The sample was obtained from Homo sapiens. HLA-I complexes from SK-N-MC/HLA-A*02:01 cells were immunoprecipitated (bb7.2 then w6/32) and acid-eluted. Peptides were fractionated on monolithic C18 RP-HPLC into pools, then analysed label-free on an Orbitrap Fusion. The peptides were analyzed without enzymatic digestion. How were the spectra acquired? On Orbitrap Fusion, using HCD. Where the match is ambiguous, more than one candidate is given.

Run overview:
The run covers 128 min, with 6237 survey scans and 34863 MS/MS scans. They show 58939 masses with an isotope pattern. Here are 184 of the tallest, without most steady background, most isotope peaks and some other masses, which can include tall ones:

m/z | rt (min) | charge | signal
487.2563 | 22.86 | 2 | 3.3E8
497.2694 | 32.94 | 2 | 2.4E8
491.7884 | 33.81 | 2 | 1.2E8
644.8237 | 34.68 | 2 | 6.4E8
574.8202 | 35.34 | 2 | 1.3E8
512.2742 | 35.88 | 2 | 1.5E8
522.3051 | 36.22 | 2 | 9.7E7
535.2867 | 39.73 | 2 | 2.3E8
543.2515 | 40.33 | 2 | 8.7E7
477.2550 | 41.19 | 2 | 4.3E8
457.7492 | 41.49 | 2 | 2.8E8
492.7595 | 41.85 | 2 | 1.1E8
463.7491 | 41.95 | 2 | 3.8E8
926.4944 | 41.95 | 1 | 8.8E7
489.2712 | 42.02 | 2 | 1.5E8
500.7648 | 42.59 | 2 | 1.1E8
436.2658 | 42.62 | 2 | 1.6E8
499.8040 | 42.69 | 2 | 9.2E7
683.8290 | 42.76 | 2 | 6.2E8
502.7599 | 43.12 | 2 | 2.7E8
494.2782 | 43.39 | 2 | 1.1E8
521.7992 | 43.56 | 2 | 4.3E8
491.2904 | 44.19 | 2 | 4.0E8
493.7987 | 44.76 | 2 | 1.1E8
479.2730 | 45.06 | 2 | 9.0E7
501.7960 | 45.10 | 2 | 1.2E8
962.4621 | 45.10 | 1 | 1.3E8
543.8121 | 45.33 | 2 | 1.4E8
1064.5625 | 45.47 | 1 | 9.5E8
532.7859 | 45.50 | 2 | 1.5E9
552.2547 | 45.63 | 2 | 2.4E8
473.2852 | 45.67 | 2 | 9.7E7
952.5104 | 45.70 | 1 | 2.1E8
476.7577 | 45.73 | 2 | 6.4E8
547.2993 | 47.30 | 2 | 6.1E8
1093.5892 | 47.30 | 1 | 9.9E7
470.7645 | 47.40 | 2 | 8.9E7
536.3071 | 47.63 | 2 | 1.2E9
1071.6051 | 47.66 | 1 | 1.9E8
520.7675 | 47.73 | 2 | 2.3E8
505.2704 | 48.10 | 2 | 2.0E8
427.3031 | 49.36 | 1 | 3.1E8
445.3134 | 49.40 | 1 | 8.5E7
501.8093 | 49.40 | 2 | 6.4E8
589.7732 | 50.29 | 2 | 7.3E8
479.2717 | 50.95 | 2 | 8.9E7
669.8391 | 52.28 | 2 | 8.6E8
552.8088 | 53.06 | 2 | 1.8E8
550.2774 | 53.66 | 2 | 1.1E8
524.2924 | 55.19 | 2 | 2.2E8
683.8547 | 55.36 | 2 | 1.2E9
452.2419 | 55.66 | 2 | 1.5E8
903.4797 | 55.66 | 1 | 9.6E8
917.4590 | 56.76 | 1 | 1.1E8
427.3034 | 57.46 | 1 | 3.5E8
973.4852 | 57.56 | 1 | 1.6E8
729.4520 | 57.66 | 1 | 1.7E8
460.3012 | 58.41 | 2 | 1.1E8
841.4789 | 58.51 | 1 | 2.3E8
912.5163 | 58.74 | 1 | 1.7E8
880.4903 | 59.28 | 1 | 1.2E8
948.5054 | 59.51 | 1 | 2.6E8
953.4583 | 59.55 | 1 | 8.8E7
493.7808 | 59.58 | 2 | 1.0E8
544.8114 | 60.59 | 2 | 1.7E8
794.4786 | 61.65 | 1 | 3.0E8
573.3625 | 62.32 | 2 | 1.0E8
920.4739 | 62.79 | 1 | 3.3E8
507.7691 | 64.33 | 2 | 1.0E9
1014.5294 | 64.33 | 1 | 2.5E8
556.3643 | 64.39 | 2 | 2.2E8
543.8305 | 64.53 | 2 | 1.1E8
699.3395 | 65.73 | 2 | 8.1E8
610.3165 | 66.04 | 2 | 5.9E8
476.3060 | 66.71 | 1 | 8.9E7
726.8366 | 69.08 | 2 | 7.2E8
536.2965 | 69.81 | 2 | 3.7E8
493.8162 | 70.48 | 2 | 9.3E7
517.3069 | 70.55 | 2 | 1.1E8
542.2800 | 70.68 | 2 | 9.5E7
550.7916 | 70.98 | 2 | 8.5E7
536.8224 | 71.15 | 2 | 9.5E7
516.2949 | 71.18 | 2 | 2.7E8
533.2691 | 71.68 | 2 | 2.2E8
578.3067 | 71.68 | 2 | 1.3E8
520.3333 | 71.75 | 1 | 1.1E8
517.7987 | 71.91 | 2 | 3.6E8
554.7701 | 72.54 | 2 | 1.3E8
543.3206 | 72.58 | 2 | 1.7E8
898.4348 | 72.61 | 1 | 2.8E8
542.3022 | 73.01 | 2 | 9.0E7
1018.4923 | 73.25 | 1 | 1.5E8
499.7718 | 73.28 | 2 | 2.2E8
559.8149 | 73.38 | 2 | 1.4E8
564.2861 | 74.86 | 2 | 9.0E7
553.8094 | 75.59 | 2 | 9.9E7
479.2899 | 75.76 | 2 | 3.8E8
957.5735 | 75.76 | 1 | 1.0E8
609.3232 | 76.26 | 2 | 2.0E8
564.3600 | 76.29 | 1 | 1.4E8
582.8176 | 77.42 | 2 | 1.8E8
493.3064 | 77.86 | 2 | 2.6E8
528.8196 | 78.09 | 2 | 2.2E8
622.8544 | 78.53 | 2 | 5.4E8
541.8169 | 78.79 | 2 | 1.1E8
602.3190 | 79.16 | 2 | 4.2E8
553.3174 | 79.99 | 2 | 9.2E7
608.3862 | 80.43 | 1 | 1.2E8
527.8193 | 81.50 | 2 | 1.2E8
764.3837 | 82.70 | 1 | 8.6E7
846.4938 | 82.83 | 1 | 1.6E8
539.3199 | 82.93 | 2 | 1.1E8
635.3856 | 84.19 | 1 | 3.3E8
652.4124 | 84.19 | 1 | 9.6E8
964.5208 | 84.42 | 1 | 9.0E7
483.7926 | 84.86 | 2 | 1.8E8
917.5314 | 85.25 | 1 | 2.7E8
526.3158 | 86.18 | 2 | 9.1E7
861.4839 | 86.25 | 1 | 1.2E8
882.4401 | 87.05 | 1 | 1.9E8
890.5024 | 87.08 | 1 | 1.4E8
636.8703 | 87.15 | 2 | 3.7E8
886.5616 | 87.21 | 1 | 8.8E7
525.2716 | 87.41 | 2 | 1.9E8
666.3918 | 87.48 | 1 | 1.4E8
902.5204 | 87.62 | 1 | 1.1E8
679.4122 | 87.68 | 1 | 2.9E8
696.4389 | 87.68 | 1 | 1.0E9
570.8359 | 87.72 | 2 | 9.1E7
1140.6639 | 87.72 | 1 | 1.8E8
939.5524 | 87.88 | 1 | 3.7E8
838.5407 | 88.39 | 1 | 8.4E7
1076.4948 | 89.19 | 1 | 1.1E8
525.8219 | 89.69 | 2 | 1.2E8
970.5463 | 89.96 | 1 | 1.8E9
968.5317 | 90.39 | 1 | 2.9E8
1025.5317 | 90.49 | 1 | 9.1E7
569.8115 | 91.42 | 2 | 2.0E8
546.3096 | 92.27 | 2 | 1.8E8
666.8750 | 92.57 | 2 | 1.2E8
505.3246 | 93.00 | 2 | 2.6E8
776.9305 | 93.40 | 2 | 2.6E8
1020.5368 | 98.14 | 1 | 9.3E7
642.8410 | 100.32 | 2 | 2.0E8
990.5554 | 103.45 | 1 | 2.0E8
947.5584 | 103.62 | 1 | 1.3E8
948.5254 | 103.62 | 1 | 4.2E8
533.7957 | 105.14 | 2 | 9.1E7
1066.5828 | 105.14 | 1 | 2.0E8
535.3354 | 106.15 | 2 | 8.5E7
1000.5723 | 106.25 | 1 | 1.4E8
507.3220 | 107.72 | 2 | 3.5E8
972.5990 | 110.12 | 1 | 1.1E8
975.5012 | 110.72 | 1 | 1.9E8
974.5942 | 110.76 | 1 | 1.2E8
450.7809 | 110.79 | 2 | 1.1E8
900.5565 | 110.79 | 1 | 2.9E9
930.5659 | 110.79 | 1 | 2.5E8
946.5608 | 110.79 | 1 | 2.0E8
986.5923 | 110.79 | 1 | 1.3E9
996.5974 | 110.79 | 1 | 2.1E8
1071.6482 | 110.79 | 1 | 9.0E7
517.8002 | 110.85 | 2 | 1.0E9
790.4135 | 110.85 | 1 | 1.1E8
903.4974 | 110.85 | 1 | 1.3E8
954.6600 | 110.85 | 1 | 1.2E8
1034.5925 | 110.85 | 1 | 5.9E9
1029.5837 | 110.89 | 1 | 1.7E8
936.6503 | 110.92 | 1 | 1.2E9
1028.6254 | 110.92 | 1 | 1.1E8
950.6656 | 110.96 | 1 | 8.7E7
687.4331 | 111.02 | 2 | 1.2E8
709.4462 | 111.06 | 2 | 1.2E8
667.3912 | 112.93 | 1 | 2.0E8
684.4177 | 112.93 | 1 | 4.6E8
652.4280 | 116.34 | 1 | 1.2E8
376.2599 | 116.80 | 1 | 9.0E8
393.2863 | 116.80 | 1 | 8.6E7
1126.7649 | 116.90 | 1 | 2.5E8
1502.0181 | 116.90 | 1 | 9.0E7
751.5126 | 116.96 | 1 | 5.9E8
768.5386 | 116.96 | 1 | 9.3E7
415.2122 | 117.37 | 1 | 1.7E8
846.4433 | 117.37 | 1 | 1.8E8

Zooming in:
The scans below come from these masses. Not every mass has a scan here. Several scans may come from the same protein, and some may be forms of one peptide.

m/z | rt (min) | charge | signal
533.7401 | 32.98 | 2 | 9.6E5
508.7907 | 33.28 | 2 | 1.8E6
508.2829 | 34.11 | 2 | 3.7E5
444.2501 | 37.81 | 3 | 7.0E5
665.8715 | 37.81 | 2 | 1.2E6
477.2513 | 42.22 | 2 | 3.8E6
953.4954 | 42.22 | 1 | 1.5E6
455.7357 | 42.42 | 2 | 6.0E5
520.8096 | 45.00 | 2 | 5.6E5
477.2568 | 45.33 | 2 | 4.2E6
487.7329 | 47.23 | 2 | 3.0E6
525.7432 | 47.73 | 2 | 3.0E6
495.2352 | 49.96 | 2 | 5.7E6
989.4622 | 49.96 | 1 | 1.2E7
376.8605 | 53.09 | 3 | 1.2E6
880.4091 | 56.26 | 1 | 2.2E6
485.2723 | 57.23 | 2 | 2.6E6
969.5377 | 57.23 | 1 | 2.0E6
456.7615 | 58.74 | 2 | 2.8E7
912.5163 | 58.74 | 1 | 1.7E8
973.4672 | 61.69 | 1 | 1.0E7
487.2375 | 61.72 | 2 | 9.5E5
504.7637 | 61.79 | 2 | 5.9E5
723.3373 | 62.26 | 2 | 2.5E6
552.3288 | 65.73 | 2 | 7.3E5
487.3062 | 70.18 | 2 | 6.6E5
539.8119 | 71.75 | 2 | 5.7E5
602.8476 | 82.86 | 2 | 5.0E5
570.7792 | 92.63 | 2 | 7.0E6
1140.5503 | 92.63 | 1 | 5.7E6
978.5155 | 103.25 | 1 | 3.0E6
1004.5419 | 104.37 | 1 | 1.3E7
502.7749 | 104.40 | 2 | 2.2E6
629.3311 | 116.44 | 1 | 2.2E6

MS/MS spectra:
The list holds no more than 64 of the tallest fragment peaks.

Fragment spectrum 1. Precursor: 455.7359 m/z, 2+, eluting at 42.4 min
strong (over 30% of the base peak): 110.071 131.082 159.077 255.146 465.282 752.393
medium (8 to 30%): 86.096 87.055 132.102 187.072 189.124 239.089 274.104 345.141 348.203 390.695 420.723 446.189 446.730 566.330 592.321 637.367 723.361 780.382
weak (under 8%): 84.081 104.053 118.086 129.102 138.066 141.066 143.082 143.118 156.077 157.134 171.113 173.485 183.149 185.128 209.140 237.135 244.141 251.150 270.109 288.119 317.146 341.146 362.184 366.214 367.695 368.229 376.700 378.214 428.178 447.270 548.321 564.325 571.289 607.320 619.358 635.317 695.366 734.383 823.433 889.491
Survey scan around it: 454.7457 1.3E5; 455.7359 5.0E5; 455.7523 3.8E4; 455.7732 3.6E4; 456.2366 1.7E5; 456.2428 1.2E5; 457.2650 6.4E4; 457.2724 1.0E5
Plausible peptides:
* SADATPLHV (confident)
Source protein: Coiled-coil domain-containing protein R3HCC1L (R3HCC1L, Q7Z5L2)
Assignments: 131.082 [a_2+]; 752.393 [y_7+]; 159.077 [b_2+]; 465.282 [y_4+]; 110.071 [imm H]; 255.146 [y_2+]; 566.330 [y_5+]; 274.104 [b_3+]; 446.730 [precursor-H2O++]; 86.096 [imm L/I]; 637.367 [y_6+]; 348.203 [internal-PLH]; 187.072 [internal-AD]; 345.141 [b_4+]; 446.189 [b_5+]; 734.383 [y_7-H2O+]; 367.695 [y_7-H2O++]; 428.178 [b_5-H2O+]; 619.358 [y_6-H2O+]; 237.135 [y_2-H2O+]; 141.066 [b_2-H2O+]; 270.109 [internal-DAT-H2O]; 288.119 [internal-DAT]; 317.146 [a_4+]; 376.700 [y_7++]; 368.229 [y_3+]; 251.150 [internal-LH]; 447.270 [y_4-H2O+]; 118.086 [y_1+]; 823.433 [y_8+]; 548.321 [y_5-H2O+]

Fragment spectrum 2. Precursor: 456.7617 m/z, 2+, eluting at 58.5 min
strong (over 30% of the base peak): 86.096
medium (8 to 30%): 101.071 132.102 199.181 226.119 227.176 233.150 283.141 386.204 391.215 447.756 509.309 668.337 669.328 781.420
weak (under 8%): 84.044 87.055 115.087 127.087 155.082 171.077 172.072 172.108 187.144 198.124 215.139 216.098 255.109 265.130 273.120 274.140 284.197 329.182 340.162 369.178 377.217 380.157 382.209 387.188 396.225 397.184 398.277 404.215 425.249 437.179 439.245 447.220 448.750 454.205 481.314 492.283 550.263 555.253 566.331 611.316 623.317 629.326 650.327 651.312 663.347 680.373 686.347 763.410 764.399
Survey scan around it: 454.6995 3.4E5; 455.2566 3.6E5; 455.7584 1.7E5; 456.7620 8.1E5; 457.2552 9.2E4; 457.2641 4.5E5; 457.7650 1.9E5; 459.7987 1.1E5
Plausible peptides:
* ILGPQGNTI (confident)
Source protein: KH domain-containing, RNA-binding, signal transduction-associated protein 1 (KHDRBS1, Q07666)
Assignments: 86.096 [imm L/I]; 199.181 [a_2+]; 447.756 [precursor-H2O++]; 132.102 [y_1+]; 781.420 [b_8+]; 509.309 [b_5+]; 227.176 [b_2+]; 668.337 [y_7-H2O+]; 386.204 [y_4-H2O+]; 233.150 [y_2+]; 101.071 [imm Q]; 226.119 [internal-PQ]; 669.328 [y_7-NH3+]; 283.141 [internal-GPQ]; 764.399 [b_8-NH3+]; 763.410 [b_8-H2O+]; 155.082 [internal-GP]; 127.087 [internal-GP-CO]; 404.215 [y_4+]; 686.347 [y_7+]; 680.373 [b_7+]; 215.139 [y_2-H2O+]; 84.044 [imm Q-NH3]; 663.347 [b_7-NH3+]; 273.120 [internal-GNT]; 284.197 [b_3+]; 396.225 [internal-LGPQ]; 481.314 [a_5+]; 172.072 [internal-GN]; 397.184 [internal-PQGN]; 340.162 [internal-GPQG]; 387.188 [y_4-NH3+]; 629.326 [y_6+]; 611.316 [y_6-H2O+]; 329.182 [y_3-H2O+]; 492.283 [b_5-NH3+]; 87.055 [imm N]; 566.331 [b_6+]; 255.109 [internal-GNT-H2O]; 216.098 [internal-NT]; 198.124 [internal-PQ-CO]

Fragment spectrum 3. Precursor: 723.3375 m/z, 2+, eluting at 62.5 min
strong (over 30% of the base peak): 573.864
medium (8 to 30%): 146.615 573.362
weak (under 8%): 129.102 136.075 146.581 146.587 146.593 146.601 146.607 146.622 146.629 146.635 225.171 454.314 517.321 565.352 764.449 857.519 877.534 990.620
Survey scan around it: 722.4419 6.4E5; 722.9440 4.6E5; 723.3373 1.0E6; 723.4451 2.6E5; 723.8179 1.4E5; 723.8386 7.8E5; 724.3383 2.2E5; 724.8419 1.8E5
Plausible peptides: no peptide assigned

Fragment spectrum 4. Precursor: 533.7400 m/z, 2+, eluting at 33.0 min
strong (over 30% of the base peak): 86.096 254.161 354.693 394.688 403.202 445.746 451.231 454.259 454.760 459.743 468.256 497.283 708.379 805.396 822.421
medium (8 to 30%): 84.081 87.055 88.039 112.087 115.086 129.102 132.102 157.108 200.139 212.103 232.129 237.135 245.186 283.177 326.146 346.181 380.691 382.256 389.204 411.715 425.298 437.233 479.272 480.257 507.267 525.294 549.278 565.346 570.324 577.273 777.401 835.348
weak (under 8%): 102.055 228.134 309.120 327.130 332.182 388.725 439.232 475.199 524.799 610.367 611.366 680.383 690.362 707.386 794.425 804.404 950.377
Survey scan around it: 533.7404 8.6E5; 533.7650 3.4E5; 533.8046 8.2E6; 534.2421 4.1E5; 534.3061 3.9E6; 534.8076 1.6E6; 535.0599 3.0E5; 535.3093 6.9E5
Plausible peptides:
* SM(ox)KDDLENV (possible)
Source protein: Integrin beta-1 (ITGB1, P05556), if the peptide is right
Assignments: 86.096 [imm L/I]; 87.055 [imm N]; 84.081 [imm K-NH3]; 232.129 [y_2+]; 835.348 [b_7+]; 88.039 [imm D]; 475.199 [b_8++]; 102.055 [imm E]
Apparently also in the isolation window: RPKDPNNLL, charge 2, m/z 533.80; its peaks: 132.102 [y_1+]; 245.186 [y_2+]; 254.161 [b_2+]; 382.256 [b_3+]; 497.283 [b_4+]; 570.324 [y_5+]; 708.379 [b_6+]; 822.421 [b_7+]

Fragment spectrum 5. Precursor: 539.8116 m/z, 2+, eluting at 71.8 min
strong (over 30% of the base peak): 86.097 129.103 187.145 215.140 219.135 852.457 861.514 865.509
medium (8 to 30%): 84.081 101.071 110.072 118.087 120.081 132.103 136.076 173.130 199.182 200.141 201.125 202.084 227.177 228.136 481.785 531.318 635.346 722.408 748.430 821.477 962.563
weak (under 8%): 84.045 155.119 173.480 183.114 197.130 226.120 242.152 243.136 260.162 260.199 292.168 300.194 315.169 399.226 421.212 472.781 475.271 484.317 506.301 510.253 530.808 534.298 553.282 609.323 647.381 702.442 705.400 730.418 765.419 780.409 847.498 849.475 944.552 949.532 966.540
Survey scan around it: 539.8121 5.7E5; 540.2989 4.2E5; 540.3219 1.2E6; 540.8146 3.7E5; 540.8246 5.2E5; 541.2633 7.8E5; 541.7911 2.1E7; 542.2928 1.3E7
Plausible peptides:
* LLSLYDNKI (possible)
* LLSNLYDKL (unlikely)
Assignments, taking the likeliest candidate: 86.097 [imm L/I]; 852.457 [y_7+]; 84.081 [imm K-NH3]; 199.182 [a_2+]; 136.076 [imm Y]; 227.177 [b_2+]; 132.103 [y_1+]; 260.199 [y_2+]; 530.808 [precursor-H2O++]; 765.419 [y_6+]

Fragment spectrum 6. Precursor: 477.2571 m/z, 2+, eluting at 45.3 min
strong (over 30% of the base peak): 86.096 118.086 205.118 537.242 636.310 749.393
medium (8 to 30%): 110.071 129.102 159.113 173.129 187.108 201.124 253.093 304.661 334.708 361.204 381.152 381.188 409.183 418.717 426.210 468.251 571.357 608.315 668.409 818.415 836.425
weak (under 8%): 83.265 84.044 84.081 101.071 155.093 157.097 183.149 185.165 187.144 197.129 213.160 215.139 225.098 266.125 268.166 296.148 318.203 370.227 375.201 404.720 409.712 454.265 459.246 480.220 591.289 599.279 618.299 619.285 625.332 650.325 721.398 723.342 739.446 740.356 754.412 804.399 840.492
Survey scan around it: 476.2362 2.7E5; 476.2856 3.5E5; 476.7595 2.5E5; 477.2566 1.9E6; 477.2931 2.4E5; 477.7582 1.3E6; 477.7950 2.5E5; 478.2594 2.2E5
Plausible peptides:
* GVDHQVISV (confident)
Source protein: Spliceosome associated factor 3, U4/U6 recycling protein (SART3, Q15020)
Assignments: 205.118 [y_2+]; 749.393 [b_7+]; 86.096 [imm L/I]; 636.310 [b_6+]; 118.086 [y_1+]; 537.242 [b_5+]; 110.071 [imm H]; 836.425 [b_8+]; 418.717 [b_8++]; 468.251 [precursor-H2O++]; 129.102 [a_2+]; 253.093 [internal-DH]; 381.152 [internal-DHQ]; 381.188 [a_4+]; 409.183 [b_4+]; 187.108 [y_2-H2O+]; 818.415 [b_8-H2O+]; 608.315 [a_6+]; 173.129 [internal-IS-CO]; 201.124 [internal-IS]; 266.125 [internal-HQ]; 225.098 [internal-DH-CO]; 318.203 [y_3+]; 101.071 [imm Q]; 375.201 [b_7++]; 480.220 [internal-VDHQ]; 185.165 [internal-VI-CO]; 84.044 [imm Q-NH3]; 721.398 [a_7+]; 409.712 [b_8-H2O++]; 213.160 [internal-VI]; 157.097 [b_2+]; 619.285 [b_6-NH3+]; 618.299 [b_6-H2O+]
Apparently also in the isolation window: ITAPPSRVL, charge 2, m/z 477.29; its peaks: 215.139 [b_2+]; 571.357 [y_5+]; 668.409 [y_6+]; 739.446 [y_7+]; 840.492 [y_8+]

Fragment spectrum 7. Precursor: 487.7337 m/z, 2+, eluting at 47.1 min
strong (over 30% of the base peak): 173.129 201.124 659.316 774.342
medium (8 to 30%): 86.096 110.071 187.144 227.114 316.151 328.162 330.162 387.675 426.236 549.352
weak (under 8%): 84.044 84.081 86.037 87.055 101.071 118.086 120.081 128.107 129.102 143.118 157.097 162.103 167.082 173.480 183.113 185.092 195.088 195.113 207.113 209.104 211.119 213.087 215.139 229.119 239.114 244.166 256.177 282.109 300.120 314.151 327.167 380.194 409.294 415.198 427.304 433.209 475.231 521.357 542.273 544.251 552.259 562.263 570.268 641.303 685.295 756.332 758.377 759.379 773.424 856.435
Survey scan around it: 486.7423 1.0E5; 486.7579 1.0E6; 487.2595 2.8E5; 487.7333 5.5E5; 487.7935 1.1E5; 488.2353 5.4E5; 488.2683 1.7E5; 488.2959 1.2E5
Plausible peptides:
* SLDPSFTHA (confident)
Source protein: KH domain-containing, RNA-binding, signal transduction-associated protein 1 (KHDRBS1, Q07666) (or a close relative)
Assignments: 173.129 [a_2+]; 659.316 [y_6+]; 774.342 [y_7+]; 201.124 [b_2+]; 316.151 [b_3+]; 86.096 [imm L/I]; 227.114 [y_2+]; 110.071 [imm H]; 330.162 [y_6++]; 387.675 [y_7++]; 328.162 [y_3+]; 562.263 [y_5+]; 120.081 [imm F]; 185.092 [internal-PS]; 239.114 [internal-TH]; 229.119 [internal-LD]; 475.231 [y_4+]; 641.303 [y_6-H2O+]; 570.268 [internal-PSFTH]; 209.104 [y_2-H2O+]; 213.087 [internal-DP]; 167.082 [internal-PS-H2O]; 282.109 [internal-DPS-H2O]; 756.332 [y_7-H2O+]; 157.097 [internal-PS-CO]; 433.209 [internal-PSFT]; 211.119 [internal-TH-CO]; 544.251 [y_5-H2O+]; 300.120 [internal-DPS]; 183.113 [b_2-H2O+]

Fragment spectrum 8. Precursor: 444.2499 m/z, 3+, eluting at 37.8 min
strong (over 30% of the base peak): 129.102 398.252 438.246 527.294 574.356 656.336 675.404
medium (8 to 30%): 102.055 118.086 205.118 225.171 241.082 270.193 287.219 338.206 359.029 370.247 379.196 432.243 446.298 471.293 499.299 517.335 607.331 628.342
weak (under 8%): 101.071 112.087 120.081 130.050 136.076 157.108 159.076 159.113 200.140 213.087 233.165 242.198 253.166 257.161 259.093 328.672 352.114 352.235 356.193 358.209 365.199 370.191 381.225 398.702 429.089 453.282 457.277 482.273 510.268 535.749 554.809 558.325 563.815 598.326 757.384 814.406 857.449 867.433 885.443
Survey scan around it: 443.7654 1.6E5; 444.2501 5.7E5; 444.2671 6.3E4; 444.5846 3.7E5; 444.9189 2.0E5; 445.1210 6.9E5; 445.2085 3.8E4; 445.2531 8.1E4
Plausible peptides:
* RLQEETGAKISV (confident)
Source protein: KH domain-containing, RNA-binding, signal transduction-associated protein 1 (KHDRBS1, Q07666)
Assignments: 438.246 [precursor-H2O+++]; 527.294 [b_4+]; 656.336 [b_5+]; 574.356 [y_6+]; 398.252 [b_3+]; 675.404 [y_7+]; 270.193 [b_2+]; 499.299 [a_4+]; 102.055 [imm E]; 607.331 [b_11++]; 370.247 [internal-GAKI]; 628.342 [a_5+]; 379.196 [b_6++]; 241.082 [internal-EE-H2O]; 338.206 [y_7++]; 118.086 [y_1+]; 205.118 [y_2+]; 517.335 [y_5+]; 446.298 [y_4+]; 242.198 [a_2+]; 598.326 [b_11-H2O++]; 563.815 [b_10++]; 328.672 [b_5++]; 510.268 [b_4-NH3+]; 885.443 [b_8+]; 200.140 [internal-AK]; 381.225 [b_3-NH3+]; 554.809 [b_10-H2O++]; 757.384 [b_6+]; 253.166 [b_2-NH3+]; 358.209 [internal-TGAK]; 370.191 [b_6-H2O++]; 257.161 [internal-GAK]; 867.433 [b_8-H2O+]; 259.093 [internal-EE]; 112.087 [imm R-NH3]; 857.449 [a_8+]; 159.076 [internal-TG]; 101.071 [imm Q]; 398.702 [b_7-H2O++]; 814.406 [b_7+]

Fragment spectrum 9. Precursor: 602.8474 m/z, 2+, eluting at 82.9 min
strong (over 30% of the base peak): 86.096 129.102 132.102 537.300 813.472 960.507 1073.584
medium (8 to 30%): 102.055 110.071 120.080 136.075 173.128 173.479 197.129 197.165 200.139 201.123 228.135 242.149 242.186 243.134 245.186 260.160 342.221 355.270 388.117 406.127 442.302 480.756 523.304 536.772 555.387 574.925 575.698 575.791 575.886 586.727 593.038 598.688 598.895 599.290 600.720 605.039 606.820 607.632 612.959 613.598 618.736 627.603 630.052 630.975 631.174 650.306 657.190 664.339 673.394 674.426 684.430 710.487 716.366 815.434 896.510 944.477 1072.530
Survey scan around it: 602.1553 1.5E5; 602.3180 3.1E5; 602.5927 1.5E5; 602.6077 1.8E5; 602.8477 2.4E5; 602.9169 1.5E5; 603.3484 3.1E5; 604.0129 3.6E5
Plausible peptides:
* KLLSIEEM(ox)LI (confident)
Source protein: Fucose-1-phosphate guanylyltransferase (FPGT, O14772)
Assignments: 86.096 [imm L/I]; 960.507 [b_8+]; 537.300 [b_9++]; 132.102 [y_1+]; 1073.584 [b_9+]; 813.472 [b_7+]; 555.387 [b_5+]; 355.270 [b_3+]; 684.430 [b_6+]; 245.186 [y_2+]; 480.756 [b_8++]; 102.055 [imm E]; 388.117 [internal-EEM(ox)-H2O]; 896.510 [b_8-CH4SO+]; 442.302 [b_4+]; 406.127 [internal-EEM(ox)]; 242.186 [b_2+]; 650.306 [y_5+]

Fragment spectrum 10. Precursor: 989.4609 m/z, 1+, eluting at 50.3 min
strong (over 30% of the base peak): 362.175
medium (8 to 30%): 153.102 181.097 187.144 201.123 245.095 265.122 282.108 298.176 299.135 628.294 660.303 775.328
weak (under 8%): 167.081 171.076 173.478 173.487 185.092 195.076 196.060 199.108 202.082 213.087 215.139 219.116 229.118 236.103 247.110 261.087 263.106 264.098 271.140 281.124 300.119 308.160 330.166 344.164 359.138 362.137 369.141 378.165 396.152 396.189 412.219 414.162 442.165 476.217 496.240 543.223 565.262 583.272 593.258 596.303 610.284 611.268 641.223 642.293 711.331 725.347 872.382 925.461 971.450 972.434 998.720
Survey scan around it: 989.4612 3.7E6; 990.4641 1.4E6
Plausible peptides:
* TIDPSNPM(ox)V (confident)
Source protein: RNA polymerase-associated protein CTR9 homolog (CTR9, Q6PD62)
Assignments: 362.175 [y_3+]; 660.303 [y_6+]; 245.095 [internal-PM(ox)]; 628.294 [b_6+]; 775.328 [y_7+]; 265.122 [y_2+]; 298.176 [y_3-CH4SO+]; 299.135 [internal-PSN]; 187.144 [a_2+]; 201.123 [y_2-CH4SO+]; 282.108 [internal-DPS-H2O]; 185.092 [internal-PS]; 972.434 [precursor-NH3+]; 610.284 [b_6-H2O+]; 281.124 [internal-PSN-H2O]; 330.166 [b_3+]; 476.217 [y_4+]; 971.450 [precursor-H2O+]; 872.382 [b_8+]; 414.162 [internal-DPSN]; 300.119 [internal-DPS]; 925.461 [precursor-CH4SO+]; 344.164 [y_3-H2O+]; 596.303 [y_6-CH4SO+]; 215.139 [b_2+]; 213.087 [internal-DP]; 229.118 [internal-ID]; 167.081 [internal-PS-H2O]; 611.268 [b_6-NH3+]; 359.138 [internal-NPM(ox)]; 642.293 [y_6-H2O+]; 412.219 [y_4-CH4SO+]; 496.240 [b_5-H2O+]; 725.347 [b_7+]; 543.223 [internal-PSNPM(ox)]; 711.331 [y_7-CH4SO+]; 247.110 [y_2-H2O+]; 202.082 [internal-SN]; 396.189 [internal-PSNP]

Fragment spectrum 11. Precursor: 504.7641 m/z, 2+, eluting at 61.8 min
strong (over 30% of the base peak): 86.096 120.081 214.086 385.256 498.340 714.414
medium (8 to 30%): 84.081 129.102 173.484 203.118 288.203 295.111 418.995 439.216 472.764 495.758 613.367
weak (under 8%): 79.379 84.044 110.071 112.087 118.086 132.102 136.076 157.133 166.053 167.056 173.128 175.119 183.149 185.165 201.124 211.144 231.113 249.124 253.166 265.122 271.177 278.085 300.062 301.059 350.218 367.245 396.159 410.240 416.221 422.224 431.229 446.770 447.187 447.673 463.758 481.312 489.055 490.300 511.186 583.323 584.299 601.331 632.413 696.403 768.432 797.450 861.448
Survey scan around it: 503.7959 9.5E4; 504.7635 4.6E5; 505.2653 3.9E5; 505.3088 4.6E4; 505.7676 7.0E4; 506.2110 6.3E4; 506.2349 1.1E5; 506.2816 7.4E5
Plausible peptides:
* FM(ox)TDPIRI (confident)
Source protein: Eukaryotic initiation factor 4A-III (EIF4A3, P38919)
Assignments: 498.340 [y_4+]; 120.081 [imm F]; 714.414 [y_6+]; 86.096 [imm L/I]; 295.111 [b_2+]; 495.758 [precursor-H2O++]; 613.367 [y_5+]; 472.764 [precursor-CH4SO++]; 439.216 [b_7++]; 288.203 [y_2+]; 861.448 [y_7+]; 183.149 [internal-PI-CO]; 231.113 [b_2-CH4SO+]; 511.186 [b_4+]; 797.450 [y_7-CH4SO+]; 271.177 [y_2-NH3+]; 367.245 [internal-PIR]; 211.144 [internal-PI]; 396.159 [b_3+]; 696.403 [y_6-H2O+]; 132.102 [y_1+]; 422.224 [y_7-H2O++]; 481.312 [y_4-NH3+]; 447.187 [b_4-CH4SO+]; 431.229 [y_7++]; 112.087 [imm R-NH3]

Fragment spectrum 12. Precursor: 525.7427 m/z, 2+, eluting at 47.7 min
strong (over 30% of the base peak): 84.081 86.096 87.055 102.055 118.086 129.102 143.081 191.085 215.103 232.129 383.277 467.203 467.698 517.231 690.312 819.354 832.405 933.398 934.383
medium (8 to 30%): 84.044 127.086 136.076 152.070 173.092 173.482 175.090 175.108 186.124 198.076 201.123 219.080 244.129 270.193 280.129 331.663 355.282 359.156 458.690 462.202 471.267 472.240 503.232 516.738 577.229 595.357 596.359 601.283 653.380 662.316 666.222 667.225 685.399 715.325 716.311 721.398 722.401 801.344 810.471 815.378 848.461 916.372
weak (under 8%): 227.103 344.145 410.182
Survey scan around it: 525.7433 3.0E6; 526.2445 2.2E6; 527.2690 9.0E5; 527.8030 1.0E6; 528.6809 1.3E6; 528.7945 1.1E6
Plausible peptides:
* SMKDDLENV (confident)
Source protein: Integrin beta-1 (ITGB1, P05556)
Assignments: 819.354 [b_7+]; 232.129 [y_2+]; 933.398 [b_8+]; 86.096 [imm L/I]; 118.086 [y_1+]; 84.081 [imm K-NH3]; 690.312 [b_6+]; 467.203 [b_8++]; 87.055 [imm N]; 517.231 [precursor-NH3++]; 832.405 [y_7+]; 191.085 [a_2+]; 215.103 [y_2-NH3+]; 102.055 [imm E]; 577.229 [b_5+]; 84.044 [imm E-H2O]; 516.738 [precursor-H2O++]; 219.080 [b_2+]; 462.202 [b_4+]; 472.240 [internal-KDDL]; 916.372 [b_8-NH3+]; 458.690 [b_8-NH3++]; 359.156 [internal-KDD]; 815.378 [y_7-NH3+]; 244.129 [internal-KD]; 801.344 [b_7-H2O+]; 662.316 [a_6+]; 344.145 [y_3-NH3+]; 410.182 [b_7++]

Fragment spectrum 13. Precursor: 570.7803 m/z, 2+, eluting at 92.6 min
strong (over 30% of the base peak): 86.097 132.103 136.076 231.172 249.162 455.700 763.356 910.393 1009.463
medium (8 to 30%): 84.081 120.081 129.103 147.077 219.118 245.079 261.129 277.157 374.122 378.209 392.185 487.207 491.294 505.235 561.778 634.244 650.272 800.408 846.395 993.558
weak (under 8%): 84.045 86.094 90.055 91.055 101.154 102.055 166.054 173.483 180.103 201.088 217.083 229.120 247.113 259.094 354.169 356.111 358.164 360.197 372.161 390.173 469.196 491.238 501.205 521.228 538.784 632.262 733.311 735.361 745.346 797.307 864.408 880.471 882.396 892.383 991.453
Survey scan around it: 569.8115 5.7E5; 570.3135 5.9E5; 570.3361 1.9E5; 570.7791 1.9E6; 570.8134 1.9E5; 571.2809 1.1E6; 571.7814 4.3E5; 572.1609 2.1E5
Plausible peptides:
* YLDEELM(ox)VL (confident)
Source protein: LIM domain only protein 7 (LMO7, Q8WWI1)
Assignments: 86.097 [imm L/I]; 910.393 [b_7+]; 1009.463 [b_8+]; 136.076 [imm Y]; 132.103 [y_1+]; 231.172 [y_2+]; 249.162 [a_2+]; 763.356 [b_6+]; 650.272 [b_5+]; 374.122 [internal-DEE]; 245.079 [internal-DE]; 378.209 [y_3+]; 277.157 [b_2+]; 487.207 [internal-LDEE]; 392.185 [b_3+]; 846.395 [y_7-H2O+]; 561.778 [precursor-H2O++]; 219.118 [internal-M(ox)V-CO]; 491.294 [y_4+]; 261.129 [internal-LM(ox)]; 800.408 [y_7-CH4SO+]; 538.784 [precursor-CH4SO++]; 521.228 [b_4+]; 84.045 [imm E-H2O]; 247.113 [internal-M(ox)V]; 102.055 [imm E]; 892.383 [b_7-H2O+]; 217.083 [internal-DE-CO]; 864.408 [y_7+]; 259.094 [internal-EE]; 735.361 [a_6+]; 372.161 [internal-ELM(ox)-H2O]; 745.346 [b_6-H2O+]; 390.173 [internal-ELM(ox)]; 360.197 [y_3-H2O+]; 229.120 [internal-LD]; 356.111 [internal-DEE-H2O]; 991.453 [b_8-H2O+]; 632.262 [b_5-H2O+]; 358.164 [internal-LDE]; 882.396 [a_7+]

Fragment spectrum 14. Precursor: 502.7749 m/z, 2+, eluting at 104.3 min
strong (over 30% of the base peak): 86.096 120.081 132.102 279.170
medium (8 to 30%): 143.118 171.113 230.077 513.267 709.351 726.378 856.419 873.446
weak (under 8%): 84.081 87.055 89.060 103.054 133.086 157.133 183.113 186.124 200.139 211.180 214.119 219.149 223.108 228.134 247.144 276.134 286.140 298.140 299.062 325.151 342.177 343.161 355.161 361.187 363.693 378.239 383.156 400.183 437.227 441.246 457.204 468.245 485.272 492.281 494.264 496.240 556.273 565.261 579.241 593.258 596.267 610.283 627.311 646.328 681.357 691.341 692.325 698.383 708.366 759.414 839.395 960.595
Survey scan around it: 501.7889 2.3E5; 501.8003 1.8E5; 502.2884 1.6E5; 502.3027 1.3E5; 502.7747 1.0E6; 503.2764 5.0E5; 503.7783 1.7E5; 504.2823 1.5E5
Plausible peptides:
* GLDNINVFL (confident)
Source protein: LIM domain only protein 7 (LMO7, Q8WWI1)
Assignments: 120.081 [imm F]; 86.096 [imm L/I]; 132.102 [y_1+]; 279.170 [y_2+]; 726.378 [b_7+]; 709.351 [b_7-NH3+]; 143.118 [a_2+]; 873.446 [b_8+]; 856.419 [b_8-NH3+]; 513.267 [b_5+]; 171.113 [b_2+]; 230.077 [internal-DN]; 492.281 [y_4+]; 496.240 [b_5-NH3+]; 186.124 [internal-NV-CO]; 214.119 [internal-NV]; 627.311 [b_6+]; 228.134 [internal-NI]; 400.183 [b_4+]; 610.283 [b_6-NH3+]; 200.139 [internal-NI-CO]; 485.272 [a_5+]; 343.161 [internal-LDN]; 361.187 [internal-NVF]; 286.140 [b_3+]; 383.156 [b_4-NH3+]; 494.264 [precursor-NH3++]; 378.239 [y_3+]; 457.204 [internal-DNIN]; 87.055 [imm N]; 247.144 [internal-VF]; 698.383 [a_7+]; 441.246 [internal-NINV]; 219.149 [internal-VF-CO]; 342.177 [internal-NIN]; 708.366 [b_7-H2O+]

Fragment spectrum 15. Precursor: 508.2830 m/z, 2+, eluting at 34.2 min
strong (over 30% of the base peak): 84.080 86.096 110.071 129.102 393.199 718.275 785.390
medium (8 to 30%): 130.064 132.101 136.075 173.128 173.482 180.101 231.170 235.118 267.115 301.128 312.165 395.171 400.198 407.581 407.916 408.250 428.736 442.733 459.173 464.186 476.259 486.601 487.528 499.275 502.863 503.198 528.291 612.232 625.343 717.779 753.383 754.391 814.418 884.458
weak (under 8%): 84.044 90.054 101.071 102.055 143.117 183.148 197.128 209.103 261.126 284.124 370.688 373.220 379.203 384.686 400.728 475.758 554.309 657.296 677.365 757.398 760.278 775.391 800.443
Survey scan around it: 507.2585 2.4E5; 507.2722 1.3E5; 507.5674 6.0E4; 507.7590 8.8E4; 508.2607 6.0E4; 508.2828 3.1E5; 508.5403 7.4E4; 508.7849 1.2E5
Plausible peptides:
* KVYHAGEVL (probable)
Source protein: Vacuolar protein sorting-associated protein 26C (VPS26C, O14972)
Assignments: 86.096 [imm L/I]; 84.080 [imm K-NH3]; 110.071 [imm H]; 393.199 [b_7++]; 785.390 [b_7+]; 442.733 [b_8++]; 132.101 [y_1+]; 884.458 [b_8+]; 231.170 [y_2+]; 136.075 [imm Y]; 528.291 [b_4+]; 499.275 [precursor-H2O++]; 400.198 [internal-VYH]; 102.055 [imm E]; 384.686 [b_7-NH3++]; 84.044 [imm E-H2O]; 373.220 [b_3-H2O+]; 757.398 [a_7+]

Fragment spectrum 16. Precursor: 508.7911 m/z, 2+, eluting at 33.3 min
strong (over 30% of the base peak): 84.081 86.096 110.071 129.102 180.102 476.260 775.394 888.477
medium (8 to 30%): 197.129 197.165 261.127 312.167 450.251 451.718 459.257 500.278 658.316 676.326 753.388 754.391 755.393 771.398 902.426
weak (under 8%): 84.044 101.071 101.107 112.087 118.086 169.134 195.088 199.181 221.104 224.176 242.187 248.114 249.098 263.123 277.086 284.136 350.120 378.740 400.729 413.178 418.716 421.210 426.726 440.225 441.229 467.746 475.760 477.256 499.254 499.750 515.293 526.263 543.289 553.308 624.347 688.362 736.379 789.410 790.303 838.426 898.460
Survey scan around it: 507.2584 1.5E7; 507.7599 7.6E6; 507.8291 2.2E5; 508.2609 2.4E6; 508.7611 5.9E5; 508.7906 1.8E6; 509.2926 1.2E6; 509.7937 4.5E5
Plausible peptides:
* KLSGLERDV (likely)
* KLSGREIDV (unlikely)
Source protein: Spectrin beta chain, erythrocytic (SPTB, P11277), if the peptide is right
Assignments, taking the likeliest candidate: 86.096 [imm L/I]; 84.081 [imm K-NH3]; 775.394 [y_7+]; 888.477 [y_8+]; 450.251 [b_8++]; 500.278 [precursor-NH3++]; 688.362 [y_6+]; 84.044 [imm E-H2O]; 101.107 [a_1+]; 118.086 [y_1+]; 224.176 [b_2-H2O+]; 242.187 [b_2+]; 112.087 [imm R-NH3]
Apparently also in the isolation window: IM(ox)EAIQHGV, charge 2, m/z 507.26; its peaks: 261.127 [b_2+]; 312.167 [y_3+]; 440.225 [y_4+]; 553.308 [y_5+]; 624.347 [y_6+]; 753.388 [y_7+]

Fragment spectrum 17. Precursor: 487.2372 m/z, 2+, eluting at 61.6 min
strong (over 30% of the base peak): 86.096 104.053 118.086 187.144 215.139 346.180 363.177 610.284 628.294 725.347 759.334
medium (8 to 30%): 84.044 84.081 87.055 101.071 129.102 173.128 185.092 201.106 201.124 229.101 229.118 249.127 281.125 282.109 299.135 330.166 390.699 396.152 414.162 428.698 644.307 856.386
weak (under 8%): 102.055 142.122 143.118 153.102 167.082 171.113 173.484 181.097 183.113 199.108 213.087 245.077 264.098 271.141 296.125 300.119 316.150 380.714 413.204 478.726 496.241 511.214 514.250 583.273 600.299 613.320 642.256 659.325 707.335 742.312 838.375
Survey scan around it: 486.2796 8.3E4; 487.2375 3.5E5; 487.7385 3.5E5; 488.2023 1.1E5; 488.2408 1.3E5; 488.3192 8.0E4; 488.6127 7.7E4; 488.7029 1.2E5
Relative to scan 10, the neutral mass is about 15.99 Da lighter. Shared peaks include scan 10's b_2+, b_3+, b_6+ and b_7+. Shifted by that mass: scan 10's b_8+ to 856.386, y_2+ to 249.127, y_3+ to 346.180, y_6+ to 644.307, y_7+ to 759.334.
Plausible peptides:
* TIDPSNPMV (confident)
Source protein: RNA polymerase-associated protein CTR9 homolog (CTR9, Q6PD62)
Assignments: 187.144 [a_2+]; 628.294 [b_6+]; 104.053 [imm M]; 725.347 [b_7+]; 118.086 [y_1+]; 86.096 [imm L/I]; 346.180 [y_3+]; 215.139 [b_2+]; 759.334 [y_7+]; 610.284 [b_6-H2O+]; 856.386 [b_8+]; 299.135 [internal-PSN]; 330.166 [b_3+]; 414.162 [internal-DPSN]; 229.101 [internal-PM]; 201.106 [internal-PM-CO]; 281.125 [internal-PSN-H2O]; 644.307 [y_6+]; 185.092 [internal-PS]; 282.109 [internal-DPS-H2O]; 87.055 [imm N]; 229.118 [internal-ID]; 201.124 [internal-ID-CO]; 249.127 [y_2+]; 514.250 [b_5+]; 413.204 [internal-IDPS]; 213.087 [internal-DP]; 496.241 [b_5-H2O+]; 167.082 [internal-PS-H2O]; 838.375 [b_8-H2O+]; 300.119 [internal-DPS]; 478.726 [precursor-NH3++]; 600.299 [a_6+]; 707.335 [b_7-H2O+]; 742.312 [y_7-NH3+]

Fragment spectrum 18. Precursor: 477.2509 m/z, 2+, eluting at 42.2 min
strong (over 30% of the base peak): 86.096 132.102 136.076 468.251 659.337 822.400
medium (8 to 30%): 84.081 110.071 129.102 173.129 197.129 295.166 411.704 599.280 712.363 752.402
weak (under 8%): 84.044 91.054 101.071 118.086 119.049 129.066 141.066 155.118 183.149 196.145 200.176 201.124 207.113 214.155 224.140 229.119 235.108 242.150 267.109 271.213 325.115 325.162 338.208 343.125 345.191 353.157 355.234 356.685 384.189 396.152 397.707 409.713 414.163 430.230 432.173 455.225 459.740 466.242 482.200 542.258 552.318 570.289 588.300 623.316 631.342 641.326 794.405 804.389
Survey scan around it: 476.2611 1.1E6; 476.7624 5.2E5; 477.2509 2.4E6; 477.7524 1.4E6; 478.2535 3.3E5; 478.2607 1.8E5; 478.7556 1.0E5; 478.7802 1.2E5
Plausible peptides:
* KVSDGTAYL (confident)
Source protein: RecQ-mediated genome instability protein 1 (RMI1, Q9H9A7)
Assignments: 136.076 [imm Y]; 86.096 [imm L/I]; 659.337 [b_7+]; 822.400 [b_8+]; 132.102 [y_1+]; 295.166 [y_2+]; 84.081 [imm K-NH3]; 411.704 [b_8++]; 641.326 [b_7-H2O+]; 588.300 [b_6+]; 631.342 [a_7+]; 570.289 [b_6-H2O+]; 794.405 [a_8+]; 804.389 [b_8-H2O+]; 200.176 [a_2+]; 430.230 [b_4+]; 207.113 [internal-AY-CO]; 235.108 [internal-AY]
Apparently also in the isolation window: QLLGSAHEV, charge 2, m/z 477.26; its peaks: 118.086 [y_1+]; 242.150 [b_2+]; 355.234 [b_3+]; 384.189 [y_3+]; 455.225 [y_4+]; 542.258 [y_5+]; 599.280 [y_6+]; 712.363 [y_7+]

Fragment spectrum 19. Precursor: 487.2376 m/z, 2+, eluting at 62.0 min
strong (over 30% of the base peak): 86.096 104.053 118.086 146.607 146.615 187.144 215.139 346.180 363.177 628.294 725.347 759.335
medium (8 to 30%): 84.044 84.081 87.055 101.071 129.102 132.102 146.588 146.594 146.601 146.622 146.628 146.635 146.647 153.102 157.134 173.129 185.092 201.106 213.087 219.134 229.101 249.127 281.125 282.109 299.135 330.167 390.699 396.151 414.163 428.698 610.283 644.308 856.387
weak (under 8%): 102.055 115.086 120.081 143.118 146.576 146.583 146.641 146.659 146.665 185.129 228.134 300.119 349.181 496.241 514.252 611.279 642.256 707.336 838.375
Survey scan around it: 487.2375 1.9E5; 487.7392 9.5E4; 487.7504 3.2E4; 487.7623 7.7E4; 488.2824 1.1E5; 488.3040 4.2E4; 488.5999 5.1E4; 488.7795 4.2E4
The same precursor as scan 17 and at about the same time. The peaks in common include that scan's b_6+, b_7+, b_8+, y_1+, y_2+, y_3+, y_6+ and y_7+.
Plausible peptides:
* TIDPSNPMV (confident)
Source protein: RNA polymerase-associated protein CTR9 homolog (CTR9, Q6PD62)
Assignments: 187.144 [a_2+]; 628.294 [b_6+]; 86.096 [imm L/I]; 725.347 [b_7+]; 346.180 [y_3+]; 104.053 [imm M]; 118.086 [y_1+]; 759.335 [y_7+]; 215.139 [b_2+]; 610.283 [b_6-H2O+]; 299.135 [internal-PSN]; 856.387 [b_8+]; 330.167 [b_3+]; 87.055 [imm N]; 229.101 [internal-PM]; 414.163 [internal-DPSN]; 282.109 [internal-DPS-H2O]; 201.106 [internal-PM-CO]; 281.125 [internal-PSN-H2O]; 644.308 [y_6+]; 185.092 [internal-PS]; 249.127 [y_2+]; 213.087 [internal-DP]; 838.375 [b_8-H2O+]; 496.241 [b_5-H2O+]; 300.119 [internal-DPS]; 514.252 [b_5+]; 707.336 [b_7-H2O+]

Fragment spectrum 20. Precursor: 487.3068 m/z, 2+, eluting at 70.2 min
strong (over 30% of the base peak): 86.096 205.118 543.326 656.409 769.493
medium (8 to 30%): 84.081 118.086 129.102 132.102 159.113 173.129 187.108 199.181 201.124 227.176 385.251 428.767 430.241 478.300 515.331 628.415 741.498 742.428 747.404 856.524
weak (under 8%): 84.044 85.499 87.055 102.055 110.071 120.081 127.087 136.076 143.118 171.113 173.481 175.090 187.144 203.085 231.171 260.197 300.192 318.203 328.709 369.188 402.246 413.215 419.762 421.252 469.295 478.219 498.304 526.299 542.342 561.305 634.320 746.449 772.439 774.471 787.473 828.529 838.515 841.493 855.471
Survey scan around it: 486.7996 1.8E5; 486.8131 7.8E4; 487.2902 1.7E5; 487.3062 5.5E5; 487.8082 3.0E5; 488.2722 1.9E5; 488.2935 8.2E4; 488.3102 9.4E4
Plausible peptides:
* RTTALLLSV (confident)
Source protein: Transmembrane protein 98 (TMEM98, Q9Y2Y6)
Assignments: 86.096 [imm L/I]; 769.493 [b_7+]; 656.409 [b_6+]; 205.118 [y_2+]; 543.326 [b_5+]; 628.415 [a_6+]; 428.767 [b_8++]; 741.498 [a_7+]; 118.086 [y_1+]; 173.129 [internal-LS-CO]; 515.331 [a_5+]; 385.251 [b_7++]; 199.181 [internal-LL-CO]; 201.124 [internal-LS]; 856.524 [b_8+]; 478.300 [precursor-H2O++]; 227.176 [internal-LL]; 430.241 [b_4+]; 187.108 [y_2-H2O+]; 838.515 [b_8-H2O+]; 419.762 [b_8-H2O++]; 318.203 [y_3+]; 328.709 [b_6++]; 526.299 [b_5-NH3+]; 402.246 [a_4+]; 413.215 [b_4-NH3+]; 828.529 [a_8+]; 300.192 [y_3-H2O+]

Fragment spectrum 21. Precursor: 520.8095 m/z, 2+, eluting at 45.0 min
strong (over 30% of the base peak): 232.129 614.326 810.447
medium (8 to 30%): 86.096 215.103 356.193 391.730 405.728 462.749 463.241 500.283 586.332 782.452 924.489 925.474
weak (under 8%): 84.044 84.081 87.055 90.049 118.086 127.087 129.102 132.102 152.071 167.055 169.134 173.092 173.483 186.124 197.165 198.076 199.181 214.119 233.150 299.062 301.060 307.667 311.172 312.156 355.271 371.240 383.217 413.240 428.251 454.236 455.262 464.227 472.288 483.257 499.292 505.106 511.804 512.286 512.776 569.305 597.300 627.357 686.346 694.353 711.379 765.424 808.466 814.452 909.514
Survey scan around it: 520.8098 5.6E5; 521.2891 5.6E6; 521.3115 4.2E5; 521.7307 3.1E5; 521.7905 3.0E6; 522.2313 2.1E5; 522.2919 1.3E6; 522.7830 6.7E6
Relative to scan 2, the neutral mass is about 128.10 Da heavier. The peaks in common include scan 2's y_1+, y_2+ and y_7+. Moved by the same mass: that scan's b_2+ to 355.271 (b_3+ here), b_7+ to 808.466 (b_8+ here), b_8+ to 909.514 (b_9+ here).
Plausible peptides:
* KILGPQGNTI (probable)
Source protein: KH domain-containing, RNA-binding, signal transduction-associated protein 1 (KHDRBS1, Q07666)
Assignments: 86.096 [imm L/I]; 87.055 [imm N]; 84.081 [imm K-NH3]; 455.262 [b_9++]; 511.804 [precursor-H2O++]; 355.271 [b_3+]; 686.346 [y_7+]; 132.102 [y_1+]; 909.514 [b_9+]; 84.044 [imm Q-NH3]; 808.466 [b_8+]; 233.150 [y_2+]
Apparently also in the isolation window: RTLENPVNV, charge 2, m/z 521.29; its peaks: 118.086 [y_1+]; 232.129 [y_2+]; 371.240 [b_3+]; 428.251 [y_4+]; 500.283 [b_4+]; 614.326 [b_5+]; 711.379 [b_6+]; 810.447 [b_7+]; 924.489 [b_8+]

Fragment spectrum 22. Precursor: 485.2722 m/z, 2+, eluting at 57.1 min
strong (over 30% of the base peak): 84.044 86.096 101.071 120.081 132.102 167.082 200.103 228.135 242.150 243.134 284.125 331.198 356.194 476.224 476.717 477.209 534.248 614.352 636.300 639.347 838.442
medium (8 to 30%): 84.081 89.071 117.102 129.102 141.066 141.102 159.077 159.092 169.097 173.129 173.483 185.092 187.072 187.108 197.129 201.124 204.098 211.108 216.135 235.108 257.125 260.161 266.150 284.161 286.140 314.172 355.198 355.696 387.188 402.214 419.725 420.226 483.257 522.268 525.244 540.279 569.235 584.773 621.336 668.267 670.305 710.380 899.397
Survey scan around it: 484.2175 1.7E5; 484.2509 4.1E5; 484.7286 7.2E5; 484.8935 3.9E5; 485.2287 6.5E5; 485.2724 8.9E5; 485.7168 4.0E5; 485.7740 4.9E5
Plausible peptides:
* VQQPSVAQL (confident)
Source protein: Pre-mRNA-splicing regulator WTAP (WTAP, Q15007)
Assignments: 86.096 [imm L/I]; 639.347 [b_6+]; 356.194 [b_3+]; 101.071 [imm Q]; 84.044 [imm Q-NH3]; 228.135 [b_2+]; 132.102 [y_1+]; 331.198 [y_3+]; 242.150 [y_2-H2O+]; 243.134 [y_2-NH3+]; 614.352 [y_6+]; 838.442 [b_8+]; 710.380 [b_7+]; 260.161 [y_2+]; 621.336 [b_6-H2O+]; 314.172 [y_3-NH3+]; 483.257 [internal-PSVAQ]; 211.108 [b_2-NH3+]; 266.150 [internal-PSV-H2O]; 540.279 [b_5+]; 284.161 [internal-PSV]; 355.198 [internal-PSVA]; 522.268 [b_5-H2O+]

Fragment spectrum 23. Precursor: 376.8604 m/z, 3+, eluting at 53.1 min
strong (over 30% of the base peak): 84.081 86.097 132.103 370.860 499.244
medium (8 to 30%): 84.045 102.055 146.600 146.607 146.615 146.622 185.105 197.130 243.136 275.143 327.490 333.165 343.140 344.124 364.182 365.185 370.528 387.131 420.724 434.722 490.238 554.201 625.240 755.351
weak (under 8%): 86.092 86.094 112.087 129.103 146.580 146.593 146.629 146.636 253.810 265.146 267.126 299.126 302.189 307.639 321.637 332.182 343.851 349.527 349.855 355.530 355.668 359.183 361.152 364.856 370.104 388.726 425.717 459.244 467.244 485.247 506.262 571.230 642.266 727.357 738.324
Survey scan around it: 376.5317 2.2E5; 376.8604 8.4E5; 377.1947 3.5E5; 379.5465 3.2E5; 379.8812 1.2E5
Plausible peptides: unassigned

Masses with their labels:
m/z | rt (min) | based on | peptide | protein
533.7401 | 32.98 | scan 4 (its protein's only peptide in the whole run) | SM(ox)KDDLENV (only a guess) | ITGB1, if the peptide is right (rests on one peptide)
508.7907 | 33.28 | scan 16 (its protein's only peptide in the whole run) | KLSGLERDV (uncertain) | SPTB, if the peptide is right (rests on one peptide)
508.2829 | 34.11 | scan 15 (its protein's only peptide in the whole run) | KVYHAGEVL | VPS26C (rests on one peptide)
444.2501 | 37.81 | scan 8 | RLQEETGAKISV | KHDRBS1
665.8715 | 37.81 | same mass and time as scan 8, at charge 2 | RLQEETGAKISV | KHDRBS1
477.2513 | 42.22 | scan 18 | KVSDGTAYL | RMI1
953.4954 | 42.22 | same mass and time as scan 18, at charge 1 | KVSDGTAYL | RMI1
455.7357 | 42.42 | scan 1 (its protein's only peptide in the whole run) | SADATPLHV | R3HCC1L (rests on one peptide)
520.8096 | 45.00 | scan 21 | KILGPQGNTI | KHDRBS1
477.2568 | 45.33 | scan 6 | GVDHQVISV | SART3
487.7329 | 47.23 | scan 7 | SLDPSFTHA | KHDRBS1 (or a close relative)
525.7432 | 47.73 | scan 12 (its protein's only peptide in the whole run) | SMKDDLENV | ITGB1 (rests on one peptide)
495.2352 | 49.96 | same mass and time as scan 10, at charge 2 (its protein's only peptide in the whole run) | TIDPSNPM(ox)V | CTR9 (rests on one peptide)
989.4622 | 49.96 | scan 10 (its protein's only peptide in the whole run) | TIDPSNPM(ox)V | CTR9 (rests on one peptide)
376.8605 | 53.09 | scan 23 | unknown | -
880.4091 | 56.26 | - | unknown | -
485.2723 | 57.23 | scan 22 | VQQPSVAQL | WTAP
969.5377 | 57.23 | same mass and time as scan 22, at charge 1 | VQQPSVAQL | WTAP
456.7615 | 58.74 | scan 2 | ILGPQGNTI | KHDRBS1
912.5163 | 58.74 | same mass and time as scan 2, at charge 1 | ILGPQGNTI | KHDRBS1
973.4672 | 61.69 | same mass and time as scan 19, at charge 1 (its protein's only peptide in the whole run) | TIDPSNPMV | CTR9 (rests on one peptide)
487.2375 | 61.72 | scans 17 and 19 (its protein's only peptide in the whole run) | TIDPSNPMV | CTR9 (rests on one peptide)
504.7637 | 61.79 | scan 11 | FM(ox)TDPIRI | EIF4A3
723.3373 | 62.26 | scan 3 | unknown | -
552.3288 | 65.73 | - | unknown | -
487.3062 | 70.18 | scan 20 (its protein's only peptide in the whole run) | RTTALLLSV | TMEM98 (rests on one peptide)
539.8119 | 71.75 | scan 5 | LLSLYDNKI (only a guess) | -
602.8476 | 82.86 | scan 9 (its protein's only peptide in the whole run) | KLLSIEEM(ox)LI | FPGT (rests on one peptide)
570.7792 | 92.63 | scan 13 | YLDEELM(ox)VL | LMO7
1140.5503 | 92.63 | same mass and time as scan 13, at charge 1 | YLDEELM(ox)VL | LMO7
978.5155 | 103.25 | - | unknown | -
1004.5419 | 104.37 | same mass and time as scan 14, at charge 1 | GLDNINVFL | LMO7
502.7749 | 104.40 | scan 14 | GLDNINVFL | LMO7
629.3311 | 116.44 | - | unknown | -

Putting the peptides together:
- Scans 2, 7, 8 and 21: 4 peptides of KH domain-containing, RNA-binding, signal transduction-associated protein 1 (KHDRBS1, Q07666). These scans cover residues 113-121, 175-184 and 186-197 of its 443 residues. 1 of the peptides could also come from a close relative.
- Scans 13 and 14: 2 peptides of LIM domain only protein 7 (LMO7, Q8WWI1). These scans cover residues 121-129 and 1274-1282 of its 1683 residues.